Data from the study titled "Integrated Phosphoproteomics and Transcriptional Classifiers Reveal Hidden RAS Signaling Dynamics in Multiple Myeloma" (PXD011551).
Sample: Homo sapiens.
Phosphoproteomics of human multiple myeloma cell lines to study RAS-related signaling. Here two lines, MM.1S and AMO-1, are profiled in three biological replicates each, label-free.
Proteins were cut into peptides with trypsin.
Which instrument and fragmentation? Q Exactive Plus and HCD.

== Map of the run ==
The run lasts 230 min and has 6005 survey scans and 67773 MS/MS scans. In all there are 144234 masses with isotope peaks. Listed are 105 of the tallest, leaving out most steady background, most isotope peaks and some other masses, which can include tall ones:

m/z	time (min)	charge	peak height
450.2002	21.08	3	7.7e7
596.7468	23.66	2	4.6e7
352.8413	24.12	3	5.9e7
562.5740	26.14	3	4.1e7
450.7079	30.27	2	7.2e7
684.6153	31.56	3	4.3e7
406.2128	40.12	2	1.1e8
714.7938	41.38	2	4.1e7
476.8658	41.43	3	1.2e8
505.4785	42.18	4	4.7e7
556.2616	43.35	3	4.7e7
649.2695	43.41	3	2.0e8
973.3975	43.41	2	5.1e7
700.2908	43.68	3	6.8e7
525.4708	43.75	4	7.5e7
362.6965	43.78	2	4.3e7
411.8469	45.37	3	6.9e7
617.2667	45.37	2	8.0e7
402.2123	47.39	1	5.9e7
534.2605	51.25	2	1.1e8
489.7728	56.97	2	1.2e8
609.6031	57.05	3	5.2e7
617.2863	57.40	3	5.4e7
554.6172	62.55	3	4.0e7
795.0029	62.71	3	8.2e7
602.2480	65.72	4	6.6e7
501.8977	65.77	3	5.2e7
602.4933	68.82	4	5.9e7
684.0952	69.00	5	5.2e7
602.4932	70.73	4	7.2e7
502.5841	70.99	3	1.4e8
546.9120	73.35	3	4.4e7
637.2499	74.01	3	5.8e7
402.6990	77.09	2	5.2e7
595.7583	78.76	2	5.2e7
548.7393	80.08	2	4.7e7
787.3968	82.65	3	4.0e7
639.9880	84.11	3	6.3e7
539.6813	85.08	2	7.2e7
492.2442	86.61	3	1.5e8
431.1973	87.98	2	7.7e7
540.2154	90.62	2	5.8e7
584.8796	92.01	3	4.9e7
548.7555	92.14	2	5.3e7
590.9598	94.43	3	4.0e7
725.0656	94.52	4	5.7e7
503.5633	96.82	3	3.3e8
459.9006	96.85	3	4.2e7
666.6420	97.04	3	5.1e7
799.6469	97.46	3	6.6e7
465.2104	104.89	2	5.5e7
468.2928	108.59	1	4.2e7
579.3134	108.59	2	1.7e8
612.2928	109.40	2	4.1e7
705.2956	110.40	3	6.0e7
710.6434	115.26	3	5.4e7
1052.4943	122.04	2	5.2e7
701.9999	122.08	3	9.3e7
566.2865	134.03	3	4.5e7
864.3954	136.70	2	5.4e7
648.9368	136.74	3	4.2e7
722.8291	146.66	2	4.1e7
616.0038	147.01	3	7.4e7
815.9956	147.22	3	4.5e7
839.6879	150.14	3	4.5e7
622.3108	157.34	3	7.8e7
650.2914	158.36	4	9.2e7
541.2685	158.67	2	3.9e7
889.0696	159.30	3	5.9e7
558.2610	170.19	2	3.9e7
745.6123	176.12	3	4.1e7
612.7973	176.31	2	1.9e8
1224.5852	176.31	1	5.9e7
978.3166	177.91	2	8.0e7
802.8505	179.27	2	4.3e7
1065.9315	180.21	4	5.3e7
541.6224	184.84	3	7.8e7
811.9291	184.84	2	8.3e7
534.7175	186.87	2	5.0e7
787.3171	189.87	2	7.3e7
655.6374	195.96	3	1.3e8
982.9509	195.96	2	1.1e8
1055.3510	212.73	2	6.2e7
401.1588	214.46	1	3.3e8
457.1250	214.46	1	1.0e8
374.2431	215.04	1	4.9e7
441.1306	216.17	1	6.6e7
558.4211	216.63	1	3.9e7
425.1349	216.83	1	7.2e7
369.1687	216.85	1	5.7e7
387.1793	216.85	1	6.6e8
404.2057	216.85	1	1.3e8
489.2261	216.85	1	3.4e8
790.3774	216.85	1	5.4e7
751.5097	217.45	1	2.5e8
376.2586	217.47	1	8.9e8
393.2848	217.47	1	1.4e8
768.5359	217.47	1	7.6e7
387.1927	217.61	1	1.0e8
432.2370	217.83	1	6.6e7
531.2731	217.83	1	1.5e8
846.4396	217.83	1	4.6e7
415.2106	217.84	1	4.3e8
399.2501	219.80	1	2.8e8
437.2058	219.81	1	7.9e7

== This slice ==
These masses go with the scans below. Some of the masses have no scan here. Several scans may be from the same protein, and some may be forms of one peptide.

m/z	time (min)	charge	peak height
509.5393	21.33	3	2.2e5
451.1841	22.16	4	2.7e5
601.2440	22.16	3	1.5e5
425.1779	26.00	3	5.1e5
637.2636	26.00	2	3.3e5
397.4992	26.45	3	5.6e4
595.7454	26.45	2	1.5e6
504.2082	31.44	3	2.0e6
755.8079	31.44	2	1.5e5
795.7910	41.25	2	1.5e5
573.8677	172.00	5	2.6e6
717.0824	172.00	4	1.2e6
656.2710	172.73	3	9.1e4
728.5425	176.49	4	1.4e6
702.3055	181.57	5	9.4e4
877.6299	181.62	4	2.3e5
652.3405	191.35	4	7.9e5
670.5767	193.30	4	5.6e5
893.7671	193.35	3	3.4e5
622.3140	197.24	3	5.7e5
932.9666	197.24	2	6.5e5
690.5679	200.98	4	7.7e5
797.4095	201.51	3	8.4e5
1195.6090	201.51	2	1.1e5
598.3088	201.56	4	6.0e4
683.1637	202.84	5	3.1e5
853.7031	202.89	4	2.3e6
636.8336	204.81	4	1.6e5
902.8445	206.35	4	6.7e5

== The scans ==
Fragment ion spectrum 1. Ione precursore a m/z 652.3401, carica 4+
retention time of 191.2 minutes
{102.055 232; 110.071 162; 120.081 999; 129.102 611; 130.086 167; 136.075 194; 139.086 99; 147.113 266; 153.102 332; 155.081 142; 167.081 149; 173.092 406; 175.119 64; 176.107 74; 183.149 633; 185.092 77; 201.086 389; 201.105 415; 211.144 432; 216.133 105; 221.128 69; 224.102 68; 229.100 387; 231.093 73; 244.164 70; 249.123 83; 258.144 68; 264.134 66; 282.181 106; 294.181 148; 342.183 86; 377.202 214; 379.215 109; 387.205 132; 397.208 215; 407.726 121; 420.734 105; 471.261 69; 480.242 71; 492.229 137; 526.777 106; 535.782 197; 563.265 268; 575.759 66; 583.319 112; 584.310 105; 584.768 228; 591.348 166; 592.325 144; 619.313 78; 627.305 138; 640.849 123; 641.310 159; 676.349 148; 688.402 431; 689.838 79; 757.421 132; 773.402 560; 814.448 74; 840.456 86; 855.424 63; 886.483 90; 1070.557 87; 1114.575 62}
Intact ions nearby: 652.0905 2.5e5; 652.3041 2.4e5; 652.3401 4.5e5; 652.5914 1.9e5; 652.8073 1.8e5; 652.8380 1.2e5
Peptide call: SKLS(+79.97)RQSATEIPLPMLPLADTEK with an M+1 precursor, 55%; else SKLSRQS(+79.97)ATEIPLPMLPLADTEK with an M+1 precursor, 30%; else S(+79.97)KLSRQSATEIPLPMLPLADTEK with an M+1 precursor, 10%
Ion assignments for the first candidate: Imm-E at 102.055 | y1-H2O at 129.102 | y1-NH3 at 130.086 | y1 at 147.113 | b2 at 216.133 | y2-H2O at 258.144 | int. PLA at 282.181 | int. LPM at 342.183 | y3 at 377.202 | y7(2+) at 387.205 | int. PLAD at 397.208 | b8-H3PO4(2+) at 420.734 | b9-H3PO4(2+) at 471.261 | y4 at 492.229 | b10-H3PO4(2+) at 535.782 | y5 at 563.265 | b10-H2O(2+) at 575.759 | b10(2+) at 584.768 | b11-H3PO4(2+) at 592.325 | b12-H3PO4(2+) at 640.849 | b11(2+) at 641.310 | y6 at 676.349 | b12(2+) at 689.838 | y7 at 773.402 | y8 at 886.483 | b10-H3PO4 at 1070.557 | y10 at 1114.575

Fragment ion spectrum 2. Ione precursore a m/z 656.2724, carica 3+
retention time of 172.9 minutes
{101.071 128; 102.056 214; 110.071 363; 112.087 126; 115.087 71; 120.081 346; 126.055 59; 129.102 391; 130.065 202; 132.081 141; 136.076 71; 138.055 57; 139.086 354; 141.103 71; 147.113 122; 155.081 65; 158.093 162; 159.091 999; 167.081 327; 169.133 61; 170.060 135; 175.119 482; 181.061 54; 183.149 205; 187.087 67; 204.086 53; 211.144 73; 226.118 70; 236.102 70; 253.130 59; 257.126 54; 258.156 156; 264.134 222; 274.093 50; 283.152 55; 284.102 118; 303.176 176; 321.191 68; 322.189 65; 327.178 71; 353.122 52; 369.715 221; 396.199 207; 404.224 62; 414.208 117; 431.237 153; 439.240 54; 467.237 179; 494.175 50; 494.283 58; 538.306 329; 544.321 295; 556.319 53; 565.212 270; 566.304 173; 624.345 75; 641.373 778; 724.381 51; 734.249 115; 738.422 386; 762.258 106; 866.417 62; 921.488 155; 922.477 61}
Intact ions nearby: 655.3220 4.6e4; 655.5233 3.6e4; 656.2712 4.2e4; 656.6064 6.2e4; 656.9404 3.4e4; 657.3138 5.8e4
Peptide call: RTS(+79.97)S(+79.97)AVWNS(+79.97)PPLQGAR, 90%; else RT(+79.97)SS(+79.97)AVWNS(+79.97)PPLQGAR, 5%
Ion assignments for the first candidate: Imm-Q at 101.071 | Imm-R-NH3 at 112.087 | y1-NH3 at 158.093 | Imm-W at 159.091 | y1 at 175.119 | int. PL-CO at 183.149 | int. PL at 211.144 | int. QGA at 257.126 | b2 at 258.156 | y3 at 303.176 | y6(2+) at 321.191 | b3-H3PO4 at 327.178 | y7(2+) at 369.715 | y8-H3PO4(2+) at 404.224 | y4-NH3 at 414.208 | y4 at 431.237 | b4-H3PO4 at 494.175 | y5 at 544.321 | b5-H3PO4 at 565.212 | y6-NH3 at 624.345 | y6 at 641.373 | y7 at 738.422 | b6 at 762.258 | y9-H3PO4 at 921.488

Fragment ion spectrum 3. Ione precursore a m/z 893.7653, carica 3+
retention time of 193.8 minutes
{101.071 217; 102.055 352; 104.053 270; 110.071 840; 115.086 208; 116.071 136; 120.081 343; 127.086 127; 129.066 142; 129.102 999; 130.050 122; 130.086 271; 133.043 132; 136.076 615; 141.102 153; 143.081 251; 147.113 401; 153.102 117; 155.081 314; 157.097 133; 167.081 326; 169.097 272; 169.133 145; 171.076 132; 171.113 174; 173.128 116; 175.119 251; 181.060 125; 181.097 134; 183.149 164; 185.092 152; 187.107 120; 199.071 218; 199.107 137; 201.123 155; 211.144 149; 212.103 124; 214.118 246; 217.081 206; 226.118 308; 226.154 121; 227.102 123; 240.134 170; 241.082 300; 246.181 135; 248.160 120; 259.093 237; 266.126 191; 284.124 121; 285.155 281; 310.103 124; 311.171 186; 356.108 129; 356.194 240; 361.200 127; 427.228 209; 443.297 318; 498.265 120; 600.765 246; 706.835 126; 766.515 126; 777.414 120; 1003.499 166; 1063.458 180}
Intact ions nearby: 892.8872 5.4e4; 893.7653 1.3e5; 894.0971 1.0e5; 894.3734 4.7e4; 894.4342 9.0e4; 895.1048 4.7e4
Peptide call: AAAAAAAATMALAAPSS(+79.97)PTPESPTMLTK, 40%; else AAAAAAAATMALAAPSSPT(+79.97)PESPTMLTK, 25%; else AAAAAAAATMALAAPS(+79.97)SPTPESPTMLTK, 20%; else other, 15%
Ion assignments for the first candidate: Imm-E at 102.055 | Imm-M at 104.053 | a2 at 115.086 | y2-NH3(2+) at 116.071 | y1-H2O at 129.102 | y1-NH3 at 130.086 | b2 at 143.081 | y1 at 147.113 | b3 at 214.118 | int. AAP at 240.134 | y2 at 248.160 | b4 at 285.155 | b5 at 356.194 | b6 at 427.228 | b7 at 498.265 | y7 at 777.414

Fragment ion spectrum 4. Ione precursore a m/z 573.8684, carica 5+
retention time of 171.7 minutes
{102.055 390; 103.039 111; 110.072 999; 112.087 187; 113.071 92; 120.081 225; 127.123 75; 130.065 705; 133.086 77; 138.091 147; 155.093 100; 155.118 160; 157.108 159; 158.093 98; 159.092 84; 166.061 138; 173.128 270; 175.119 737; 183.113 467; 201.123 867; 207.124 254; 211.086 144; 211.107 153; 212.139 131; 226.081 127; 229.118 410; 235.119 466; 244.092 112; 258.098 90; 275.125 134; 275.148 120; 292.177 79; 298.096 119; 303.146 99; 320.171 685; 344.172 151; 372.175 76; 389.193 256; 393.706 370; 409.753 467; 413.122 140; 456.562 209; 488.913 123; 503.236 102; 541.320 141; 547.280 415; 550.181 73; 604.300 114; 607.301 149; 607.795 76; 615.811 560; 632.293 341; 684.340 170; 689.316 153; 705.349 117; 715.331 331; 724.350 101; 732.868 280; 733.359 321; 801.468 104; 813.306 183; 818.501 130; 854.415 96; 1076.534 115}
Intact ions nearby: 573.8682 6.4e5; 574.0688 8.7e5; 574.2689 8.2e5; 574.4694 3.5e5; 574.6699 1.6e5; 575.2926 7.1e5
Peptide call: RYS(+79.97)WGTVEVENPHHC(+57.02)DFLNLRR, 90%
Ion assignments: Imm-E at 102.055 | Imm-H at 110.072 | Imm-R-NH3 at 112.087 | Imm-F at 120.081 | y1-H2O at 157.108 | y1-NH3 at 158.093 | Imm-W at 159.092 | int. TV-CO at 173.128 | y1 at 175.119 | int. TV-H2O at 183.113 | int. TV at 201.123 | int. PH-CO at 207.124 | int. VE-H2O at 211.107 | int. EN-H2O at 226.081 | int. VE at 229.118 | int. PH at 235.119 | int. EN at 244.092 | int. HH at 275.125 | a2 at 292.177 | int. HC(+57.02) at 298.096 | b2-NH3 at 303.146 | b2 at 320.171 | int. PHH at 372.175 | b3-H3PO4 at 389.193 | y6(2+) at 409.753 | int. HC(+57.02)D at 413.122 | y10(3+) at 456.562 | y11(3+) at 488.913 | y4-NH3 at 541.320 | y8(2+) at 547.280 | int. HHC(+57.02)D at 550.181 | y9-NH3(2+) at 607.301 | y9(2+) at 615.811 | b5-H3PO4 at 632.293 | y10(2+) at 684.340 | y11-NH3(2+) at 724.350 | y11(2+) at 732.868 | y6-NH3 at 801.468 | b6-H2O at 813.306 | y6 at 818.501 | y13(2+) at 854.415 | y8-NH3 at 1076.534

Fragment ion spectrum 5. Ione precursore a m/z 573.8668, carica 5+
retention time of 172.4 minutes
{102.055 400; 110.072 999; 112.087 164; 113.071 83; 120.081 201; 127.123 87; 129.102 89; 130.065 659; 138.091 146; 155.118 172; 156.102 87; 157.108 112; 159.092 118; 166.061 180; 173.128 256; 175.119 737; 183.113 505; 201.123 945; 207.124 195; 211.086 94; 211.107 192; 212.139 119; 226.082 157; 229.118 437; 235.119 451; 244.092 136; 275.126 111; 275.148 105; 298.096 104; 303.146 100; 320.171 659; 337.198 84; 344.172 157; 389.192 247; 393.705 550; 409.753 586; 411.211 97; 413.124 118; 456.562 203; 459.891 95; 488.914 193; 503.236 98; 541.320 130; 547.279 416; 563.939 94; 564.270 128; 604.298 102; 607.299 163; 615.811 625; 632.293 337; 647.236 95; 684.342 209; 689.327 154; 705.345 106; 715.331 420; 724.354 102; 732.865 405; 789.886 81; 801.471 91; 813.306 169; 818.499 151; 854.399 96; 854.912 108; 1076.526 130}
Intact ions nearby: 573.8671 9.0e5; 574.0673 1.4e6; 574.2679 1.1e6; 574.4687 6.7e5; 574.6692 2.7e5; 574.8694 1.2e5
Same precursor as scan 4. Shared peaks include that scan's y6, y6(2+), y8(2+), y9(2+), y10(2+), y10(3+), y11(2+) and y11(3+).
Peptide call: RYS(+79.97)WGTVEVENPHHC(+57.02)DFLNLRR, 98%
Ion assignments: Imm-E at 102.055 | Imm-H at 110.072 | Imm-R-NH3 at 112.087 | Imm-F at 120.081 | y1-H2O at 157.108 | Imm-W at 159.092 | int. TV-CO at 173.128 | y1 at 175.119 | int. TV-H2O at 183.113 | int. TV at 201.123 | int. PH-CO at 207.124 | int. VE-H2O at 211.107 | int. EN-H2O at 226.082 | int. VE at 229.118 | int. PH at 235.119 | int. EN at 244.092 | int. HH at 275.126 | int. HC(+57.02) at 298.096 | b2-NH3 at 303.146 | b2 at 320.171 | b3-H3PO4 at 389.192 | y6(2+) at 409.753 | int. HC(+57.02)D at 413.124 | y10(3+) at 456.562 | y11(3+) at 488.914 | y4-NH3 at 541.320 | y8(2+) at 547.279 | y9-NH3(2+) at 607.299 | y9(2+) at 615.811 | b5-H3PO4 at 632.293 | int. PHHC(+57.02)D at 647.236 | y10(2+) at 684.342 | y11-NH3(2+) at 724.354 | y11(2+) at 732.865 | y12(2+) at 789.886 | y6-NH3 at 801.471 | b6-H2O at 813.306 | y6 at 818.499 | y8-NH3 at 1076.526

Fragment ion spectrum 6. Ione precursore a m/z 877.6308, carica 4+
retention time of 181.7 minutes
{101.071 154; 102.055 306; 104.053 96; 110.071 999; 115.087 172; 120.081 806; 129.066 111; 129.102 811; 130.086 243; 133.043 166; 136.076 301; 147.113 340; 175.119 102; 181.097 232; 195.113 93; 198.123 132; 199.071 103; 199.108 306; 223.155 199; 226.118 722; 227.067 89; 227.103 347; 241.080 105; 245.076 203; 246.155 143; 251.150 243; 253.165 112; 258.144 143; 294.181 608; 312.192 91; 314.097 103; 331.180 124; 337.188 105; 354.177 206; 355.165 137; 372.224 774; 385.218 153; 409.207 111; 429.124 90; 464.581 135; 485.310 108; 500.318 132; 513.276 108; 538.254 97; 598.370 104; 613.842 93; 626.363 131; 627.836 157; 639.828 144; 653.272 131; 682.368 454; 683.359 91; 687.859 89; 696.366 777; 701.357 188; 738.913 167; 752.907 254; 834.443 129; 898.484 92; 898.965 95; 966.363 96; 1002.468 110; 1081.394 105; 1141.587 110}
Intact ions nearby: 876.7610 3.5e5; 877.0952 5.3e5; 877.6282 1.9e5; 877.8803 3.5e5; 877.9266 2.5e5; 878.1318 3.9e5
Peptide call: IRDQLKEEEIHIYQFPEC(+57.02)DS(+79.97)DEDEDFK, 98%
Ion assignments: Imm-Q at 101.071 | Imm-E at 102.055 | Imm-H at 110.071 | Imm-F at 120.081 | y1-H2O at 129.102 | y1-NH3 at 130.086 | Imm-C(cam) at 133.043 | Imm-Y at 136.076 | y1 at 147.113 | int. PE-CO at 199.108 | int. IH-CO at 223.155 | int. DE-H2O at 227.067 | int. PE at 227.103 | int. DE at 245.076 | int. IH at 251.150 | b2-NH3 at 253.165 | int. KE at 258.144 | y2 at 294.181 | b3 at 385.218 | y3 at 409.207 | b11(3+) at 464.581 | b4 at 513.276 | y4 at 538.254 | a5 at 598.370 | b5 at 626.363 | b10(2+) at 627.836 | y5 at 653.272 | b11-NH3(2+) at 687.859 | b11(2+) at 696.366 | b12(2+) at 752.907 | b13(2+) at 834.443 | y8-H3PO4 at 966.363 | y9-H3PO4 at 1081.394 | b9 at 1141.587

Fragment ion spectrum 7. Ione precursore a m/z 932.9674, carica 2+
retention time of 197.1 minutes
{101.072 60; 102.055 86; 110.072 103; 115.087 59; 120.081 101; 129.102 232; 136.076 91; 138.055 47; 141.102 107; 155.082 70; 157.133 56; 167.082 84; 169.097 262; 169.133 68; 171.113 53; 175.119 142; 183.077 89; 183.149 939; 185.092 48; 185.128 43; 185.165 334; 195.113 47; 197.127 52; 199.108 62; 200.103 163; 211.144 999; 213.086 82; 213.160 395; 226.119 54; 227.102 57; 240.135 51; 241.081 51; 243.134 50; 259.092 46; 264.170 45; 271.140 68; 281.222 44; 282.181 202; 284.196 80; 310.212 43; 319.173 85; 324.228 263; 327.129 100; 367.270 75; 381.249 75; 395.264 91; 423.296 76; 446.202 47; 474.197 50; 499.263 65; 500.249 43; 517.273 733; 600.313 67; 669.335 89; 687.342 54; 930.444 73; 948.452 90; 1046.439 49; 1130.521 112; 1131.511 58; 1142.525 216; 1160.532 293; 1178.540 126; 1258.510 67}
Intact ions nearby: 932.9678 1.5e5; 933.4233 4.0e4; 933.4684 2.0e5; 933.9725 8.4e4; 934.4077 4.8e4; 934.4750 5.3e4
Peptide call: VLAPILPDNFST(+79.97)PTGSR, 85%; else VLAPILPDNFS(+79.97)TPTGSR, 10%
Ion assignments for the first candidate: Imm-F at 120.081 | y1 at 175.119 | a2 at 185.165 | b2 at 213.160 | int. LAP at 282.181 | b3 at 284.196 | y3 at 319.173 | int. PIL at 324.228 | int. PDN at 327.129 | b4 at 381.249 | int. LAPI at 395.264 | int. PDNF at 474.197 | y5-H2O at 499.263 | y5-NH3 at 500.249 | y5 at 517.273 | y6-H3PO4 at 600.313 | y7-H3PO4 at 687.342 | y9-H3PO4 at 948.452 | y9 at 1046.439 | y11-H3PO4 at 1160.532 | y11 at 1258.510

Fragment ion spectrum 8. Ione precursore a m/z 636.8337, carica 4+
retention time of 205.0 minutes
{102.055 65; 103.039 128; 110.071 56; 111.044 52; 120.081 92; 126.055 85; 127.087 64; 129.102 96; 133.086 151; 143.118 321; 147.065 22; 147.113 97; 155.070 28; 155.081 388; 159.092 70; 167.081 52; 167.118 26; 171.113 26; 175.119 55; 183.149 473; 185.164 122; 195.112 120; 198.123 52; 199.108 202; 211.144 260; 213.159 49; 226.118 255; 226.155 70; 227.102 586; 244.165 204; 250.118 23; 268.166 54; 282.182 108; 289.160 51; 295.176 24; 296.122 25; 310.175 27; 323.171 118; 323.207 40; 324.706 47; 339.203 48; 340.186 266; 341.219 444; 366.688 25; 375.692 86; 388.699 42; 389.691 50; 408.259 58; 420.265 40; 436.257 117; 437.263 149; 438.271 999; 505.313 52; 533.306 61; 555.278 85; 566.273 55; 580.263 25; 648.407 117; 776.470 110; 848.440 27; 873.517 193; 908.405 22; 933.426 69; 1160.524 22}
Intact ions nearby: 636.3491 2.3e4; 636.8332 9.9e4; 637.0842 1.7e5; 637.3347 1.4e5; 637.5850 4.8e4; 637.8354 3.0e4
Peptide call: GIPLATGDTS(+79.97)PEPELLPGAPLPPPK, 70%; else GIPLATGDT(+79.97)SPEPELLPGAPLPPPK, 10%; else GIPLAT(+79.97)GDTSPEPELLPGAPLPPPK, 10%
Ion assignments for the first candidate: Imm-E at 102.055 | y1-H2O at 129.102 | a2 at 143.118 | y1 at 147.113 | b2 at 171.113 | int. PGA at 226.118 | y2-H2O at 226.155 | y2 at 244.165 | b3 at 268.166 | int. PLA at 282.182 | int. PGAP at 323.171 | y3-H2O at 323.207 | y6(2+) at 324.706 | int. LPGA at 339.203 | int. PEL at 340.186 | y3 at 341.219 | int. PGAPL at 436.257 | y9(2+) at 437.263 | y4 at 438.271 | int. PGAPLP at 533.306 | int. PLATGD at 555.278 | y6 at 648.407 | y8 at 776.470 | y9 at 873.517

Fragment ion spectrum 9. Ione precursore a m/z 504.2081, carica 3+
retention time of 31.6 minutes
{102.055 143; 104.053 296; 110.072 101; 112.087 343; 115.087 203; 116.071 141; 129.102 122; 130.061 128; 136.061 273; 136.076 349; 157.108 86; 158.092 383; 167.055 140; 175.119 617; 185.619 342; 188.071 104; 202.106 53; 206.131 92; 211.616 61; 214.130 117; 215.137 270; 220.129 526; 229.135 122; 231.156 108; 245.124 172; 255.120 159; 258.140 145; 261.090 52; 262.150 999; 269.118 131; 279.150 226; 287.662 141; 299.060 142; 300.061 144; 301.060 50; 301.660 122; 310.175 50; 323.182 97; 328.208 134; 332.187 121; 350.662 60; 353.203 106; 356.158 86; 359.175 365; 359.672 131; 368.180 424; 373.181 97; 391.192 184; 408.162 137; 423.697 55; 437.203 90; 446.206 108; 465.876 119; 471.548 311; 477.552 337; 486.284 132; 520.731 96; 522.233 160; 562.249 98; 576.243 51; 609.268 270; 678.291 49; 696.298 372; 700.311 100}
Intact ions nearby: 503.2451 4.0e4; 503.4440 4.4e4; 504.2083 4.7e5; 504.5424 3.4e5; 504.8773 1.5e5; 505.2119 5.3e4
Peptide call: RGRS(+79.97)YDSSMESR, 99%
Ion assignments: Imm-E at 102.055 | Imm-M at 104.053 | Imm-R-NH3 at 112.087 | Imm-Y at 136.076 | y1-H2O at 157.108 | y1-NH3 at 158.092 | y1 at 175.119 | b3(2+) at 185.619 | b2 at 214.130 | b4-H3PO4(2+) at 220.129 | y2-NH3 at 245.124 | int. ME at 261.090 | y2 at 262.150 | b4(2+) at 269.118 | b5-H3PO4(2+) at 301.660 | b3-NH3 at 353.203 | b6-H3PO4(2+) at 359.175 | y3-H2O at 373.181 | y3 at 391.192 | b6(2+) at 408.162 | b8-H3PO4(2+) at 446.206 | prec-H3PO4(3+) at 471.548 | y4 at 522.233 | b10-H3PO4(2+) at 576.243 | y5 at 609.268 | y6-H2O at 678.291 | y6 at 696.298

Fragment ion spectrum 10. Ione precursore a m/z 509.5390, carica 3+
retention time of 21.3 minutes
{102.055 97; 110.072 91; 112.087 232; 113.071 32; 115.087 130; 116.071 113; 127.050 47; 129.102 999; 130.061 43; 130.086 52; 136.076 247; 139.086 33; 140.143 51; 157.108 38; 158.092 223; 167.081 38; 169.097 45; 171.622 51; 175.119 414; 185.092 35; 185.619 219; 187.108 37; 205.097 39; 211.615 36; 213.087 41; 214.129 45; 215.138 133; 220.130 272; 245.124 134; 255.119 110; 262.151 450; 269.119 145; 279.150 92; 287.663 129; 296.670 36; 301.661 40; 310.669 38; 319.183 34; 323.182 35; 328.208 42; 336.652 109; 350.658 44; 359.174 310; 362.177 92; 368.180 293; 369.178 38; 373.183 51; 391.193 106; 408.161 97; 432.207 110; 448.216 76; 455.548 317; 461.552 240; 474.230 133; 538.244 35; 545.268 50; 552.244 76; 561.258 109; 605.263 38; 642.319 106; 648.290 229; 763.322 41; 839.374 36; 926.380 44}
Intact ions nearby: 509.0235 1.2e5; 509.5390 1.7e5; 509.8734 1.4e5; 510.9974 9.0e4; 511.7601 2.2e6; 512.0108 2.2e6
Against scan 9, the neutral mass is about 15.99 Da heavier. Recurring here: that scan's b2, b3(2+), b4(2+), b6(2+), y1, y2 and y3.
Peptide call: RGRS(+79.97)YDSSM(+15.99)ESR, 98%
Ion assignments: Imm-E at 102.055 | Imm-R-NH3 at 112.087 | Imm-Y at 136.076 | y1-H2O at 157.108 | y1-NH3 at 158.092 | y1 at 175.119 | b3(2+) at 185.619 | b2 at 214.129 | b4-H3PO4(2+) at 220.130 | y2-NH3 at 245.124 | y2 at 262.151 | b4(2+) at 269.119 | b5-H3PO4(2+) at 301.661 | b6-H3PO4(2+) at 359.174 | y3-H2O at 373.183 | y3 at 391.193 | b6(2+) at 408.161 | y4-CH4SO at 474.230 | y5-CH4SO at 561.258 | y6-CH4SO at 648.290 | y7-CH4SO at 763.322 | y8-CH4SO at 926.380

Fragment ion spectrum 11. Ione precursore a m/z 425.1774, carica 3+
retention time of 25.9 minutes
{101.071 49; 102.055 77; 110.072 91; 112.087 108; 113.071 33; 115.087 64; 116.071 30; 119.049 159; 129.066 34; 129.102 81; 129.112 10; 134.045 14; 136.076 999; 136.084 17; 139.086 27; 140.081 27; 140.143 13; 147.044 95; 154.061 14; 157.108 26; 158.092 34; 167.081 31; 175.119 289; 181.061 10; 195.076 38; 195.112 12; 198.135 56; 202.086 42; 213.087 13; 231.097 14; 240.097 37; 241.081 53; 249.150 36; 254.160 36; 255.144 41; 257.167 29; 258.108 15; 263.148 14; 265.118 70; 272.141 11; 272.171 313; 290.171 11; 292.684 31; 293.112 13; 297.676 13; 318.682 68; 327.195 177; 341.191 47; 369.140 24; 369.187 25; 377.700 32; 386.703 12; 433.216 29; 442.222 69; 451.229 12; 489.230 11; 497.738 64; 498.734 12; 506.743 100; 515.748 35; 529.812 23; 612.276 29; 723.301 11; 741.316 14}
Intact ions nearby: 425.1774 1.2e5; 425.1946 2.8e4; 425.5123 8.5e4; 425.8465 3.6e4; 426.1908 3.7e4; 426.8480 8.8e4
Peptide call: YEEQERS(+79.97)PR, 95%
Ion assignments: Imm-Q at 101.071 | Imm-E at 102.055 | Imm-R-NH3 at 112.087 | Imm-R at 129.112 | Imm-Y at 136.076 | y1-H2O at 157.108 | y1-NH3 at 158.092 | y1 at 175.119 | int. EQ-H2O at 240.097 | y4-H3PO4(2+) at 249.150 | y2-H2O at 254.160 | y2-NH3 at 255.144 | int. EQ at 258.108 | a2 at 265.118 | y2 at 272.171 | b2 at 293.112 | y3-H3PO4 at 341.191 | y6-H3PO4(2+) at 377.700 | y7-H3PO4(2+) at 442.222 | y8-H3PO4(2+) at 506.743

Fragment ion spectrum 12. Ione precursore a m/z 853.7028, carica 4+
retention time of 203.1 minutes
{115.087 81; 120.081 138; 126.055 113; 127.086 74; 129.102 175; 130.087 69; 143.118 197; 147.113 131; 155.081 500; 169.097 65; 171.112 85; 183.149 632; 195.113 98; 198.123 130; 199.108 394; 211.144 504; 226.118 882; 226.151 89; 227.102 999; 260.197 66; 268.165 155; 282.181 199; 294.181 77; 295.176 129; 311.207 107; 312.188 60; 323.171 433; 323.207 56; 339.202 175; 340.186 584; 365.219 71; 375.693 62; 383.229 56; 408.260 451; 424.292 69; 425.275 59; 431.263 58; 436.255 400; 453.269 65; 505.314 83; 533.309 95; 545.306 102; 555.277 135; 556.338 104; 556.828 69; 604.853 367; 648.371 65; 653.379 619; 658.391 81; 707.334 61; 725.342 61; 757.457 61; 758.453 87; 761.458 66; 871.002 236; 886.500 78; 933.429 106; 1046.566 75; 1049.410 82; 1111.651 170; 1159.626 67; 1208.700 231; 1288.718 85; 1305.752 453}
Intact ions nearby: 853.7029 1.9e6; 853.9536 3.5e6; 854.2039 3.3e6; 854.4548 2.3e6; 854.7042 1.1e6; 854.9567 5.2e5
Peptide call: GIPLATGDTS(+79.97)PEPELLPGAPLPPPKEVINGNIK, 70%; else GIPLAT(+79.97)GDTSPEPELLPGAPLPPPKEVINGNIK, 10%; else GIPLATGDT(+79.97)SPEPELLPGAPLPPPKEVINGNIK, 10%
Ion assignments for the first candidate: y1-H2O at 129.102 | y1-NH3 at 130.087 | a2 at 143.118 | y1 at 147.113 | b2 at 171.112 | int. PGA at 226.118 | y2 at 260.197 | b3 at 268.165 | int. PLA at 282.181 | int. PGAP at 323.171 | int. PPK at 323.207 | int. LPGA at 339.202 | int. PEL at 340.186 | int. PLAT at 383.229 | y4 at 431.263 | int. PGAPL at 436.255 | int. PELL at 453.269 | int. PGAPLP at 533.309 | y5 at 545.306 | int. PLATGD at 555.277 | y11(2+) at 604.853 | int. PPPKEV at 648.371 | y12(2+) at 653.379 | y6 at 658.391 | y7 at 757.457 | y14(2+) at 758.453 | y17(2+) at 871.002 | y8 at 886.500 | y10 at 1111.651 | y11 at 1208.700 | y12-NH3 at 1288.718 | y12 at 1305.752

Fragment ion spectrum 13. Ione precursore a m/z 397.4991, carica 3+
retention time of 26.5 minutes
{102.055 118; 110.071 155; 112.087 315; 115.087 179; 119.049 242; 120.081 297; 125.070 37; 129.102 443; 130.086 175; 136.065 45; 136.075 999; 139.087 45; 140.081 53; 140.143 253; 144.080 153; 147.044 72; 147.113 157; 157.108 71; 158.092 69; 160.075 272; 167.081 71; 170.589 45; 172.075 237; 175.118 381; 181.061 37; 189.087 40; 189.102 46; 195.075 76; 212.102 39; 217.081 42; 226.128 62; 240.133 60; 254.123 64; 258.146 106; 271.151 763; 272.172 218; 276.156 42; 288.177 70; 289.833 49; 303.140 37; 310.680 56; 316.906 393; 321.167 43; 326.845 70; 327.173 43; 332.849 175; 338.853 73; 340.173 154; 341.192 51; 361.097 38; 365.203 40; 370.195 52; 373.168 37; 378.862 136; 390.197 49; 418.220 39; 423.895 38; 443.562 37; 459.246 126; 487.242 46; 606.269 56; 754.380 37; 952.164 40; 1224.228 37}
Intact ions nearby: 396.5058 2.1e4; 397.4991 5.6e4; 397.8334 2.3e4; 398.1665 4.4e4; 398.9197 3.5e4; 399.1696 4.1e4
Peptide call: RNS(+79.97)FSENEK, 98%
Ion assignments: Imm-E at 102.055 | Imm-R-NH3 at 112.087 | Imm-F at 120.081 | y1-H2O at 129.102 | y1-NH3 at 130.086 | y1 at 147.113 | b3-H3PO4(2+) at 170.589 | b2-NH3 at 254.123 | y2-H2O at 258.146 | b2 at 271.151 | y2 at 276.156 | b3-H3PO4 at 340.173 | y3-NH3 at 373.168 | y3 at 390.197 | b4-H3PO4 at 487.242 | y5 at 606.269

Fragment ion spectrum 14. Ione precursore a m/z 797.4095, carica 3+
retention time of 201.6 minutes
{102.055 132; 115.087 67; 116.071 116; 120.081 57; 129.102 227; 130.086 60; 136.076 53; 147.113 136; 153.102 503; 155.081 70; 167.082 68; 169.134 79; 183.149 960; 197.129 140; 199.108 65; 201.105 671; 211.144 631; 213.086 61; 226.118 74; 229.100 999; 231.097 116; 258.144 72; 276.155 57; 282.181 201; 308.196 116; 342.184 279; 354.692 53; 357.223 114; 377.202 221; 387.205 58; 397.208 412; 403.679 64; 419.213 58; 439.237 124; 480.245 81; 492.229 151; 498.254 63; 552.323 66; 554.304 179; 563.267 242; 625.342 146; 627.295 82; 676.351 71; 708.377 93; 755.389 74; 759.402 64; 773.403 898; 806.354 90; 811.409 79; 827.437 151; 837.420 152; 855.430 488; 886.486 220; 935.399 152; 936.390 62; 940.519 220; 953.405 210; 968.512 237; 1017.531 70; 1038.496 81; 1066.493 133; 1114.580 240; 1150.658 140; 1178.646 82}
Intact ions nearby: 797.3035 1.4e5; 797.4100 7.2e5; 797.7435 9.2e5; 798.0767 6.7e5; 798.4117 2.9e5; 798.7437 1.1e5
Peptide call: LSRQS(+79.97)ATEIPLPMLPLADTEK, 85%; else LS(+79.97)RQSATEIPLPMLPLADTEK, 10%
Ion assignments for the first candidate: Imm-E at 102.055 | y1-H2O at 129.102 | y1-NH3 at 130.086 | y1 at 147.113 | y2-H2O at 258.144 | y2 at 276.155 | int. PLA at 282.181 | int. PLP at 308.196 | int. LPM at 342.184 | b3 at 357.223 | y3 at 377.202 | y7(2+) at 387.205 | int. PLAD at 397.208 | b7-H2O(2+) at 403.679 | int. PLPM at 439.237 | y4 at 492.229 | int. PLADT at 498.254 | int. PLPML at 552.323 | b5-H3PO4 at 554.304 | y5 at 563.267 | b6-H3PO4 at 625.342 | int. PLADTE at 627.295 | y6 at 676.351 | y7-H2O at 755.389 | y7 at 773.403 | b7-H2O at 806.354 | b8-H3PO4 at 855.430 | y8 at 886.486 | b8-H2O at 935.399 | b8 at 953.405 | b9-H3PO4 at 968.512 | y9 at 1017.531 | a9 at 1038.496 | b9 at 1066.493 | y10 at 1114.580 | b11-H3PO4 at 1178.646

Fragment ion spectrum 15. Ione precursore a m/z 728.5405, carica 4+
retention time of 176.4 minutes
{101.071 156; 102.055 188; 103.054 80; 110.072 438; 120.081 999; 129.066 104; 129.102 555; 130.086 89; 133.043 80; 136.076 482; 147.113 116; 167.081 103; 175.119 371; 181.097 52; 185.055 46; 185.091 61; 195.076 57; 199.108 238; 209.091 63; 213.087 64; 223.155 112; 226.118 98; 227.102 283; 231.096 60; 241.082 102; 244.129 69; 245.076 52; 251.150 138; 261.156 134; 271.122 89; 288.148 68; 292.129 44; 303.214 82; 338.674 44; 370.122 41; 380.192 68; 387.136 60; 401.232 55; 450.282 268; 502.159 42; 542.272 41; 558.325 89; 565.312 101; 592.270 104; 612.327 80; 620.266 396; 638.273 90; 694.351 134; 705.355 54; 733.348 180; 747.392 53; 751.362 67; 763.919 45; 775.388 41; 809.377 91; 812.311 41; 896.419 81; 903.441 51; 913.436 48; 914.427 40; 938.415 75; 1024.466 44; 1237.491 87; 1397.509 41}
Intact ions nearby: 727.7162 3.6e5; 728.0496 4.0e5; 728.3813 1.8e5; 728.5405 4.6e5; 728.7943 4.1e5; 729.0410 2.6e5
Peptide call: EEEIHIYQFPEC(+57.02)DS(+79.97)DEDEDFKR with an M+1 precursor, 99%
Ion assignments: Imm-Q at 101.071 | a1 at 102.055 | Imm-H at 110.072 | Imm-F at 120.081 | Imm-C(cam) at 133.043 | Imm-Y at 136.076 | y1 at 175.119 | int. PE-CO at 199.108 | int. PE-H2O at 209.091 | int. IH-CO at 223.155 | int. PE at 227.102 | a2 at 231.096 | b2-H2O at 241.082 | int. DE at 245.076 | int. IH at 251.150 | int. YQ at 292.129 | y2 at 303.214 | y5-H2O(2+) at 338.674 | b3-H2O at 370.122 | int. EIH at 380.192 | int. PEC(+57.02) at 387.136 | y3 at 450.282 | int. PEC(+57.02)D at 502.159 | int. HIYQ at 542.272 | y4 at 565.312 | b5-H2O at 620.266 | b5 at 638.273 | y5 at 694.351 | b6-H2O at 733.348 | b6 at 751.362 | y6 at 809.377 | y13-H3PO4(2+) at 812.311 | b7-H2O at 896.419 | b7 at 914.427 | y7 at 938.415 | b8-H2O at 1024.466 | y10-H3PO4 at 1237.491

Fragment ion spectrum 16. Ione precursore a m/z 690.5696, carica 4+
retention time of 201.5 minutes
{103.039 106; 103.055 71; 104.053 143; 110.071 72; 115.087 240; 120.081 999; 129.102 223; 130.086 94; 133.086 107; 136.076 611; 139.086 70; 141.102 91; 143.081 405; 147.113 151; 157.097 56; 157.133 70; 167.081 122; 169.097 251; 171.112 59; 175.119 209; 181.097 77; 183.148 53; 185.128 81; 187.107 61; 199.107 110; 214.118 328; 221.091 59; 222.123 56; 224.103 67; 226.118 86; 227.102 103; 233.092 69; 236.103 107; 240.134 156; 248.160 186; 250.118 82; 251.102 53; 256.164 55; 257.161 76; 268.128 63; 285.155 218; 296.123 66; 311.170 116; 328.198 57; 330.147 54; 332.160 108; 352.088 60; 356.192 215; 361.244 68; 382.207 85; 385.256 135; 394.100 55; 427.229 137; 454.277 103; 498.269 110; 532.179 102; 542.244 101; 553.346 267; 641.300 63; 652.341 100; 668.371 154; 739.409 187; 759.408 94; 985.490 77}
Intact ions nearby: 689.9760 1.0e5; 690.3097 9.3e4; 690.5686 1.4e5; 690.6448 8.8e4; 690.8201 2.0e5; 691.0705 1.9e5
Peptide call: AAAAAAAATMALAAPSS(+79.97)PTPES(+79.97)PTMLTK, 45%; else AAAAAAAATMALAAPS(+79.97)SPTPES(+79.97)PTMLTK, 15%; else AAAAAAAATMALAAPSSPT(+79.97)PES(+79.97)PTMLTK, 15%; else AAAAAAAAT(+79.97)MALAAPSSPTPES(+79.97)PTMLTK, 5%; else other, 20%
Ion assignments for the first candidate: Imm-M at 104.053 | a2 at 115.087 | y1-H2O at 129.102 | y1-NH3 at 130.086 | b2 at 143.081 | y1 at 147.113 | b3 at 214.118 | int. AAP at 240.134 | y2 at 248.160 | int. ALA at 256.164 | a4 at 257.161 | b4 at 285.155 | a5 at 328.198 | int. PTM at 330.147 | int. PSS(+79.97) at 352.088 | b5 at 356.192 | y3 at 361.244 | int. PES(+79.97) at 394.100 | b6 at 427.229 | b7 at 498.269 | y9(2+) at 542.244 | b9-H2O at 652.341 | y7-H3PO4 at 759.408

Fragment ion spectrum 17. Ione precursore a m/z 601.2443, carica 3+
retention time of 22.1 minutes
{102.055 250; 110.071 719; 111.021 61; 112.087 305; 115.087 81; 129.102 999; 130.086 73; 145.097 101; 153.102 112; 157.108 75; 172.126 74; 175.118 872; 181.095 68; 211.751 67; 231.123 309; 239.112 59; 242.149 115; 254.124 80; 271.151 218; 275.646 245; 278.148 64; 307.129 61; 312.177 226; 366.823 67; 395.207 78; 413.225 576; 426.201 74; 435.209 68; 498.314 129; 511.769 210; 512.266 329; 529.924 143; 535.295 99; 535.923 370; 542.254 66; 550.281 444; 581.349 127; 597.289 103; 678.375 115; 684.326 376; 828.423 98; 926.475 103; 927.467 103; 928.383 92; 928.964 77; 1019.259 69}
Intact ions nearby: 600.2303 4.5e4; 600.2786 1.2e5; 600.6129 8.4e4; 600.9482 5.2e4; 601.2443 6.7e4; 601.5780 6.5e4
Peptide call: RNS(+79.97)FS(+79.97)ENEKHTHR, 99%
Ion assignments: Imm-E at 102.055 | Imm-H at 110.071 | Imm-R-NH3 at 112.087 | y1-H2O at 157.108 | y1 at 175.118 | b2-NH3 at 254.124 | b2 at 271.151 | y4(2+) at 275.646 | y2 at 312.177 | y3-H2O at 395.207 | y3 at 413.225 | y4 at 550.281 | y5 at 678.375

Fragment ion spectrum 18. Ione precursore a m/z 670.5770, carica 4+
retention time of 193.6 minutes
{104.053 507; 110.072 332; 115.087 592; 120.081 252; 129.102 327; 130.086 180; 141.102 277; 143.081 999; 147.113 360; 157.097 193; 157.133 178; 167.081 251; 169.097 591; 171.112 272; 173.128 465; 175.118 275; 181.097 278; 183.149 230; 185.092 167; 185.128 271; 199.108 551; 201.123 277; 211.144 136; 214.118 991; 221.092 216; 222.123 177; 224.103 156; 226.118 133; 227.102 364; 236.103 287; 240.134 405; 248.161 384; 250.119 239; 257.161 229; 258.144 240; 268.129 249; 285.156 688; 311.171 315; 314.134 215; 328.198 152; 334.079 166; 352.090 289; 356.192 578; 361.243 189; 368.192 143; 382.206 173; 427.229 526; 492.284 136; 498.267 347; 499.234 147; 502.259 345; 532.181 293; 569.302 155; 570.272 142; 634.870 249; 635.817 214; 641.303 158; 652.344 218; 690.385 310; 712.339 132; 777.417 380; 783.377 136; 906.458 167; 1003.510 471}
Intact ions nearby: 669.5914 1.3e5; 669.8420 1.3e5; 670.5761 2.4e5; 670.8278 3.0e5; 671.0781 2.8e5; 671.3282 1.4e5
Peptide call: AAAAAAAATMALAAPSS(+79.97)PTPESPTMLTK, 50%; else AAAAAAAATMALAAPSSPT(+79.97)PESPTMLTK, 40%; else AAAAAAAATMALAAPS(+79.97)SPTPESPTMLTK, 5%
Ion assignments for the first candidate: Imm-M at 104.053 | a2 at 115.087 | y1-H2O at 129.102 | y1-NH3 at 130.086 | int. AP-CO at 141.102 | b2 at 143.081 | y1 at 147.113 | int. PS-CO at 157.097 | int. AL-CO at 157.133 | int. PS-H2O at 167.081 | int. AP at 169.097 | int. PT-CO at 171.112 | int. PT-H2O at 181.097 | int. PS at 185.092 | int. AL at 185.128 | int. PT at 199.108 | b3 at 214.118 | int. PE at 227.102 | int. AAP at 240.134 | y2 at 248.161 | a4 at 257.161 | b4 at 285.156 | int. PES at 314.134 | a5 at 328.198 | int. PSS(+79.97)-H2O at 334.079 | int. PSS(+79.97) at 352.090 | b5 at 356.192 | y3 at 361.243 | b6 at 427.229 | y4 at 492.284 | b7 at 498.267 | y9(2+) at 502.259 | b8 at 569.302 | y12-H3PO4(2+) at 635.817 | b9-H2O at 652.344 | y6 at 690.385 | y7 at 777.417 | b10-H2O at 783.377 | y8 at 906.458 | y9 at 1003.510

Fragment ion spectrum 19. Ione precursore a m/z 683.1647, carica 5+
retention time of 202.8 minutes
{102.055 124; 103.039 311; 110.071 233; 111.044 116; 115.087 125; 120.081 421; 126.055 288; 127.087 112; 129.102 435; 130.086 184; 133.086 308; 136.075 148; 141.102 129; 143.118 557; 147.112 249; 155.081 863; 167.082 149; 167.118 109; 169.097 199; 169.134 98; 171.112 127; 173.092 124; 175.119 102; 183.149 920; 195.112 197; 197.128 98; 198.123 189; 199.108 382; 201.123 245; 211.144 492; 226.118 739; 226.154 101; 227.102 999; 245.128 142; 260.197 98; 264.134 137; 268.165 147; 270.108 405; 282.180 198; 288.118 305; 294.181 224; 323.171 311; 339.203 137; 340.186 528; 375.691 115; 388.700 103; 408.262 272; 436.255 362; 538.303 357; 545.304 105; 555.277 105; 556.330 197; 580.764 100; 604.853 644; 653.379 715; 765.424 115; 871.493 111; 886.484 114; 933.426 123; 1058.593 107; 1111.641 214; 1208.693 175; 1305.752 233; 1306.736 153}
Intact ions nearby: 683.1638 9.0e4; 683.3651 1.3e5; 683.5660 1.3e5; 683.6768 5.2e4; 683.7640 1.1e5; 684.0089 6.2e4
Peptide call: GIPLATGDTS(+79.97)PEPELLPGAPLPPPKEVINGNIK, 70%; else GIPLAT(+79.97)GDTSPEPELLPGAPLPPPKEVINGNIK, 10%; else GIPLATGDT(+79.97)SPEPELLPGAPLPPPKEVINGNIK, 10%
Ion assignments for the first candidate: Imm-E at 102.055 | y1-H2O at 129.102 | y1-NH3 at 130.086 | a2 at 143.118 | y1 at 147.112 | b2 at 171.112 | int. PGA at 226.118 | y2 at 260.197 | b3 at 268.165 | int. PLA at 282.180 | int. PGAP at 323.171 | int. LPGA at 339.203 | int. PEL at 340.186 | int. PGAPL at 436.255 | y5 at 545.304 | int. PLATGD at 555.277 | y10(2+) at 556.330 | y11(2+) at 604.853 | y12(2+) at 653.379 | y10 at 1111.641 | y11 at 1208.693 | y12 at 1305.752

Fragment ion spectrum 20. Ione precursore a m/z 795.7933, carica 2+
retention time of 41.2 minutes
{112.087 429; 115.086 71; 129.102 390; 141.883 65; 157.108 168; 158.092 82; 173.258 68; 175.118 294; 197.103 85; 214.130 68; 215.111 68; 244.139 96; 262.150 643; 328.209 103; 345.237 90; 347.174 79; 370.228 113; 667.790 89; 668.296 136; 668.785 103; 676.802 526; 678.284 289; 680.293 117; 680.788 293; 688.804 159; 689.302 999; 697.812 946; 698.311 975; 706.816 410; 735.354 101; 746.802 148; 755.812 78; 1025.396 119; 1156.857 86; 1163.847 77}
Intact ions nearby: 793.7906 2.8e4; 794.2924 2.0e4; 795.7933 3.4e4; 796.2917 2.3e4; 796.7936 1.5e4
Peptide call: RGRS(+79.97)YDS(+79.97)SMESR, 30%; else RGRS(+79.97)YDSS(+79.97)MESR, 20%; else RGRSY(+79.97)DS(+79.97)SMESR, 10%; else RGRS(+79.97)YDSSMES(+79.97)R, 10%; else other, 30%
Ion assignments for the first candidate: Imm-R-NH3 at 112.087 | y1-H2O at 157.108 | y1-NH3 at 158.092 | y1 at 175.118 | b2-NH3 at 197.103 | b2 at 214.130 | y2-H2O at 244.139 | y2 at 262.150 | b3 at 370.228 | y6-H3PO4 at 678.284 | prec-H3PO4(2+) at 746.802

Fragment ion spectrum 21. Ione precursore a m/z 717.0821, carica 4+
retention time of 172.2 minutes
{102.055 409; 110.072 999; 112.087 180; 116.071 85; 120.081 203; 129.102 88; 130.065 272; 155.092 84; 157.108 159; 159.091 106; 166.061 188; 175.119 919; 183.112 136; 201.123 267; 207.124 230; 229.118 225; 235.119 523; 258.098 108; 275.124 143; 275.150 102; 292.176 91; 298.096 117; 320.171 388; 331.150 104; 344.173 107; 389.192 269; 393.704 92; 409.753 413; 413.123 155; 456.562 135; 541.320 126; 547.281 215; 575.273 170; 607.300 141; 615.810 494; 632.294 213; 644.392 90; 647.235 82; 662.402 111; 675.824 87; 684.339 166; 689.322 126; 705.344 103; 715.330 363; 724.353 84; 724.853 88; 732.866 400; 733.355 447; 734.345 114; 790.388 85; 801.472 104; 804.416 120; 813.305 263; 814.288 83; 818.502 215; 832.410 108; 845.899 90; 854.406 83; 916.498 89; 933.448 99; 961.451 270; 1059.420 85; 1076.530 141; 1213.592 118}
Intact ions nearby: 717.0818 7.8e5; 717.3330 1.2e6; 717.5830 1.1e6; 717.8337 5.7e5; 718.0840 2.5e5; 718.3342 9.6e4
Same neutral mass as scan 5, at another charge and at about the same time. The peaks in common include that scan's y1, y6, y6(2+), y8(2+), y9(2+), y10(2+), y10(3+) and y11(2+).
Peptide call: RYS(+79.97)WGTVEVENPHHC(+57.02)DFLNLRR, 99%
Ion assignments: Imm-E at 102.055 | Imm-H at 110.072 | Imm-R-NH3 at 112.087 | Imm-F at 120.081 | y1-H2O at 157.108 | Imm-W at 159.091 | y1 at 175.119 | int. TV-H2O at 183.112 | int. TV at 201.123 | int. PH-CO at 207.124 | int. VE at 229.118 | int. PH at 235.119 | int. HH at 275.124 | a2 at 292.176 | int. HC(+57.02) at 298.096 | b2 at 320.171 | b3-H3PO4 at 389.192 | y6(2+) at 409.753 | int. HC(+57.02)D at 413.123 | y10(3+) at 456.562 | y4-NH3 at 541.320 | y8(2+) at 547.281 | b4-H3PO4 at 575.273 | y9-NH3(2+) at 607.300 | y9(2+) at 615.810 | b5-H3PO4 at 632.294 | int. PHHC(+57.02)D at 647.235 | y10-NH3(2+) at 675.824 | y10(2+) at 684.339 | y11-NH3(2+) at 724.353 | y11-NH3(2+) iso1 at 724.853 | y11(2+) at 732.866 | y6-NH3 at 801.472 | b6-H2O at 813.305 | b6-NH3 at 814.288 | y6 at 818.502 | b7-H3PO4 at 832.410 | y13-NH3(2+) at 845.899 | y13(2+) at 854.406 | y7-NH3 at 916.498 | b8-H3PO4 at 961.451 | b8 at 1059.420 | y8-NH3 at 1076.530 | y9-NH3 at 1213.592

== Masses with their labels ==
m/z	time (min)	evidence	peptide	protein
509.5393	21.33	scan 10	RGRS(+79.97)YDSSM(+15.99)ESR	CWC22
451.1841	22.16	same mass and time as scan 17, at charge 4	RNS(+79.97)FS(+79.97)ENEKHTHR	CWC22
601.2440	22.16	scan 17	RNS(+79.97)FS(+79.97)ENEKHTHR	CWC22
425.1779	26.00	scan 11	YEEQERS(+79.97)PR	CWC22
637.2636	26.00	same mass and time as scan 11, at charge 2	YEEQERS(+79.97)PR	CWC22
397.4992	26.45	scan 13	RNS(+79.97)FSENEK	CWC22
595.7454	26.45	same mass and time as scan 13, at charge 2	RNS(+79.97)FSENEK	CWC22
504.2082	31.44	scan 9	RGRS(+79.97)YDSSMESR	CWC22
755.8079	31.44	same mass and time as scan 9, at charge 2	RGRS(+79.97)YDSSMESR	CWC22
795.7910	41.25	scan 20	RGRS(+79.97)YDS(+79.97)SMESR (only a guess)	CWC22, if the peptide is right
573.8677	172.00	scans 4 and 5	RYS(+79.97)WGTVEVENPHHC(+57.02)DFLNLRR	SEPTIN1
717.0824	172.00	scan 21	RYS(+79.97)WGTVEVENPHHC(+57.02)DFLNLRR	SEPTIN1
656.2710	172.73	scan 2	RTS(+79.97)S(+79.97)AVWNS(+79.97)PPLQGAR (site uncertain)	INCENP
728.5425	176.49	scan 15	EEEIHIYQFPEC(+57.02)DS(+79.97)DEDEDFKR with an M+1 precursor	SEPTIN1
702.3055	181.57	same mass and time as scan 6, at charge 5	IRDQLKEEEIHIYQFPEC(+57.02)DS(+79.97)DEDEDFK	SEPTIN1
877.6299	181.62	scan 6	IRDQLKEEEIHIYQFPEC(+57.02)DS(+79.97)DEDEDFK	SEPTIN1
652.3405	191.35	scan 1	SKLS(+79.97)RQSATEIPLPMLPLADTEK with an M+1 precursor (site uncertain)	SEPTIN1
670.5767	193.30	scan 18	AAAAAAAATMALAAPSS(+79.97)PTPESPTMLTK (site uncertain)	INCENP
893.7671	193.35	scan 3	AAAAAAAATMALAAPSS(+79.97)PTPESPTMLTK (site uncertain)	INCENP
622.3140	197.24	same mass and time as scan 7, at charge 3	VLAPILPDNFST(+79.97)PTGSR (site uncertain)	INCENP
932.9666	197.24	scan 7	VLAPILPDNFST(+79.97)PTGSR (site uncertain)	INCENP
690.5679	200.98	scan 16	AAAAAAAATMALAAPSS(+79.97)PTPES(+79.97)PTMLTK (only a guess)	INCENP, if the peptide is right
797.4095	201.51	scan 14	LSRQS(+79.97)ATEIPLPMLPLADTEK (site uncertain)	SEPTIN1
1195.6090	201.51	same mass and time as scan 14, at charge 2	LSRQS(+79.97)ATEIPLPMLPLADTEK (site uncertain)	SEPTIN1
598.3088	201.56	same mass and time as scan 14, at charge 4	LSRQS(+79.97)ATEIPLPMLPLADTEK (site uncertain)	SEPTIN1
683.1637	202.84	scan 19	GIPLATGDTS(+79.97)PEPELLPGAPLPPPKEVINGNIK (site uncertain)	EIF3G
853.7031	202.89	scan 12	GIPLATGDTS(+79.97)PEPELLPGAPLPPPKEVINGNIK (site uncertain)	EIF3G
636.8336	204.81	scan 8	GIPLATGDTS(+79.97)PEPELLPGAPLPPPK (site uncertain)	EIF3G
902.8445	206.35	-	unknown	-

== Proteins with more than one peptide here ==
- Scans 1, 4, 5, 6, 14, 15 and 21: 5 peptides of Septin-1 (SEPTIN1, Q8WYJ6). These scans cover residues 192-219, 251-272 and 314-336 of its 372 residues.
- Scans 2, 3, 7 and 18: 3 peptides of Inner centromere protein (INCENP, Q9NQS7). These scans cover residues 127-154, 281-297 and 891-906 of its 918 residues. Scan 16 may belong here too.
- Scans 8, 12 and 19: 2 peptides of Eukaryotic translation initiation factor 3 subunit G (EIF3G, O75821). These scans cover residues 33-65 of its 320 residues.
- Scans 9, 10, 11, 13 and 17: 4 peptides of Pre-mRNA-splicing factor CWC22 homolog (CWC22, Q9HCG8). These scans cover residues 33-41, 58-69 and 827-839 of its 908 residues. Scan 20 may belong here too.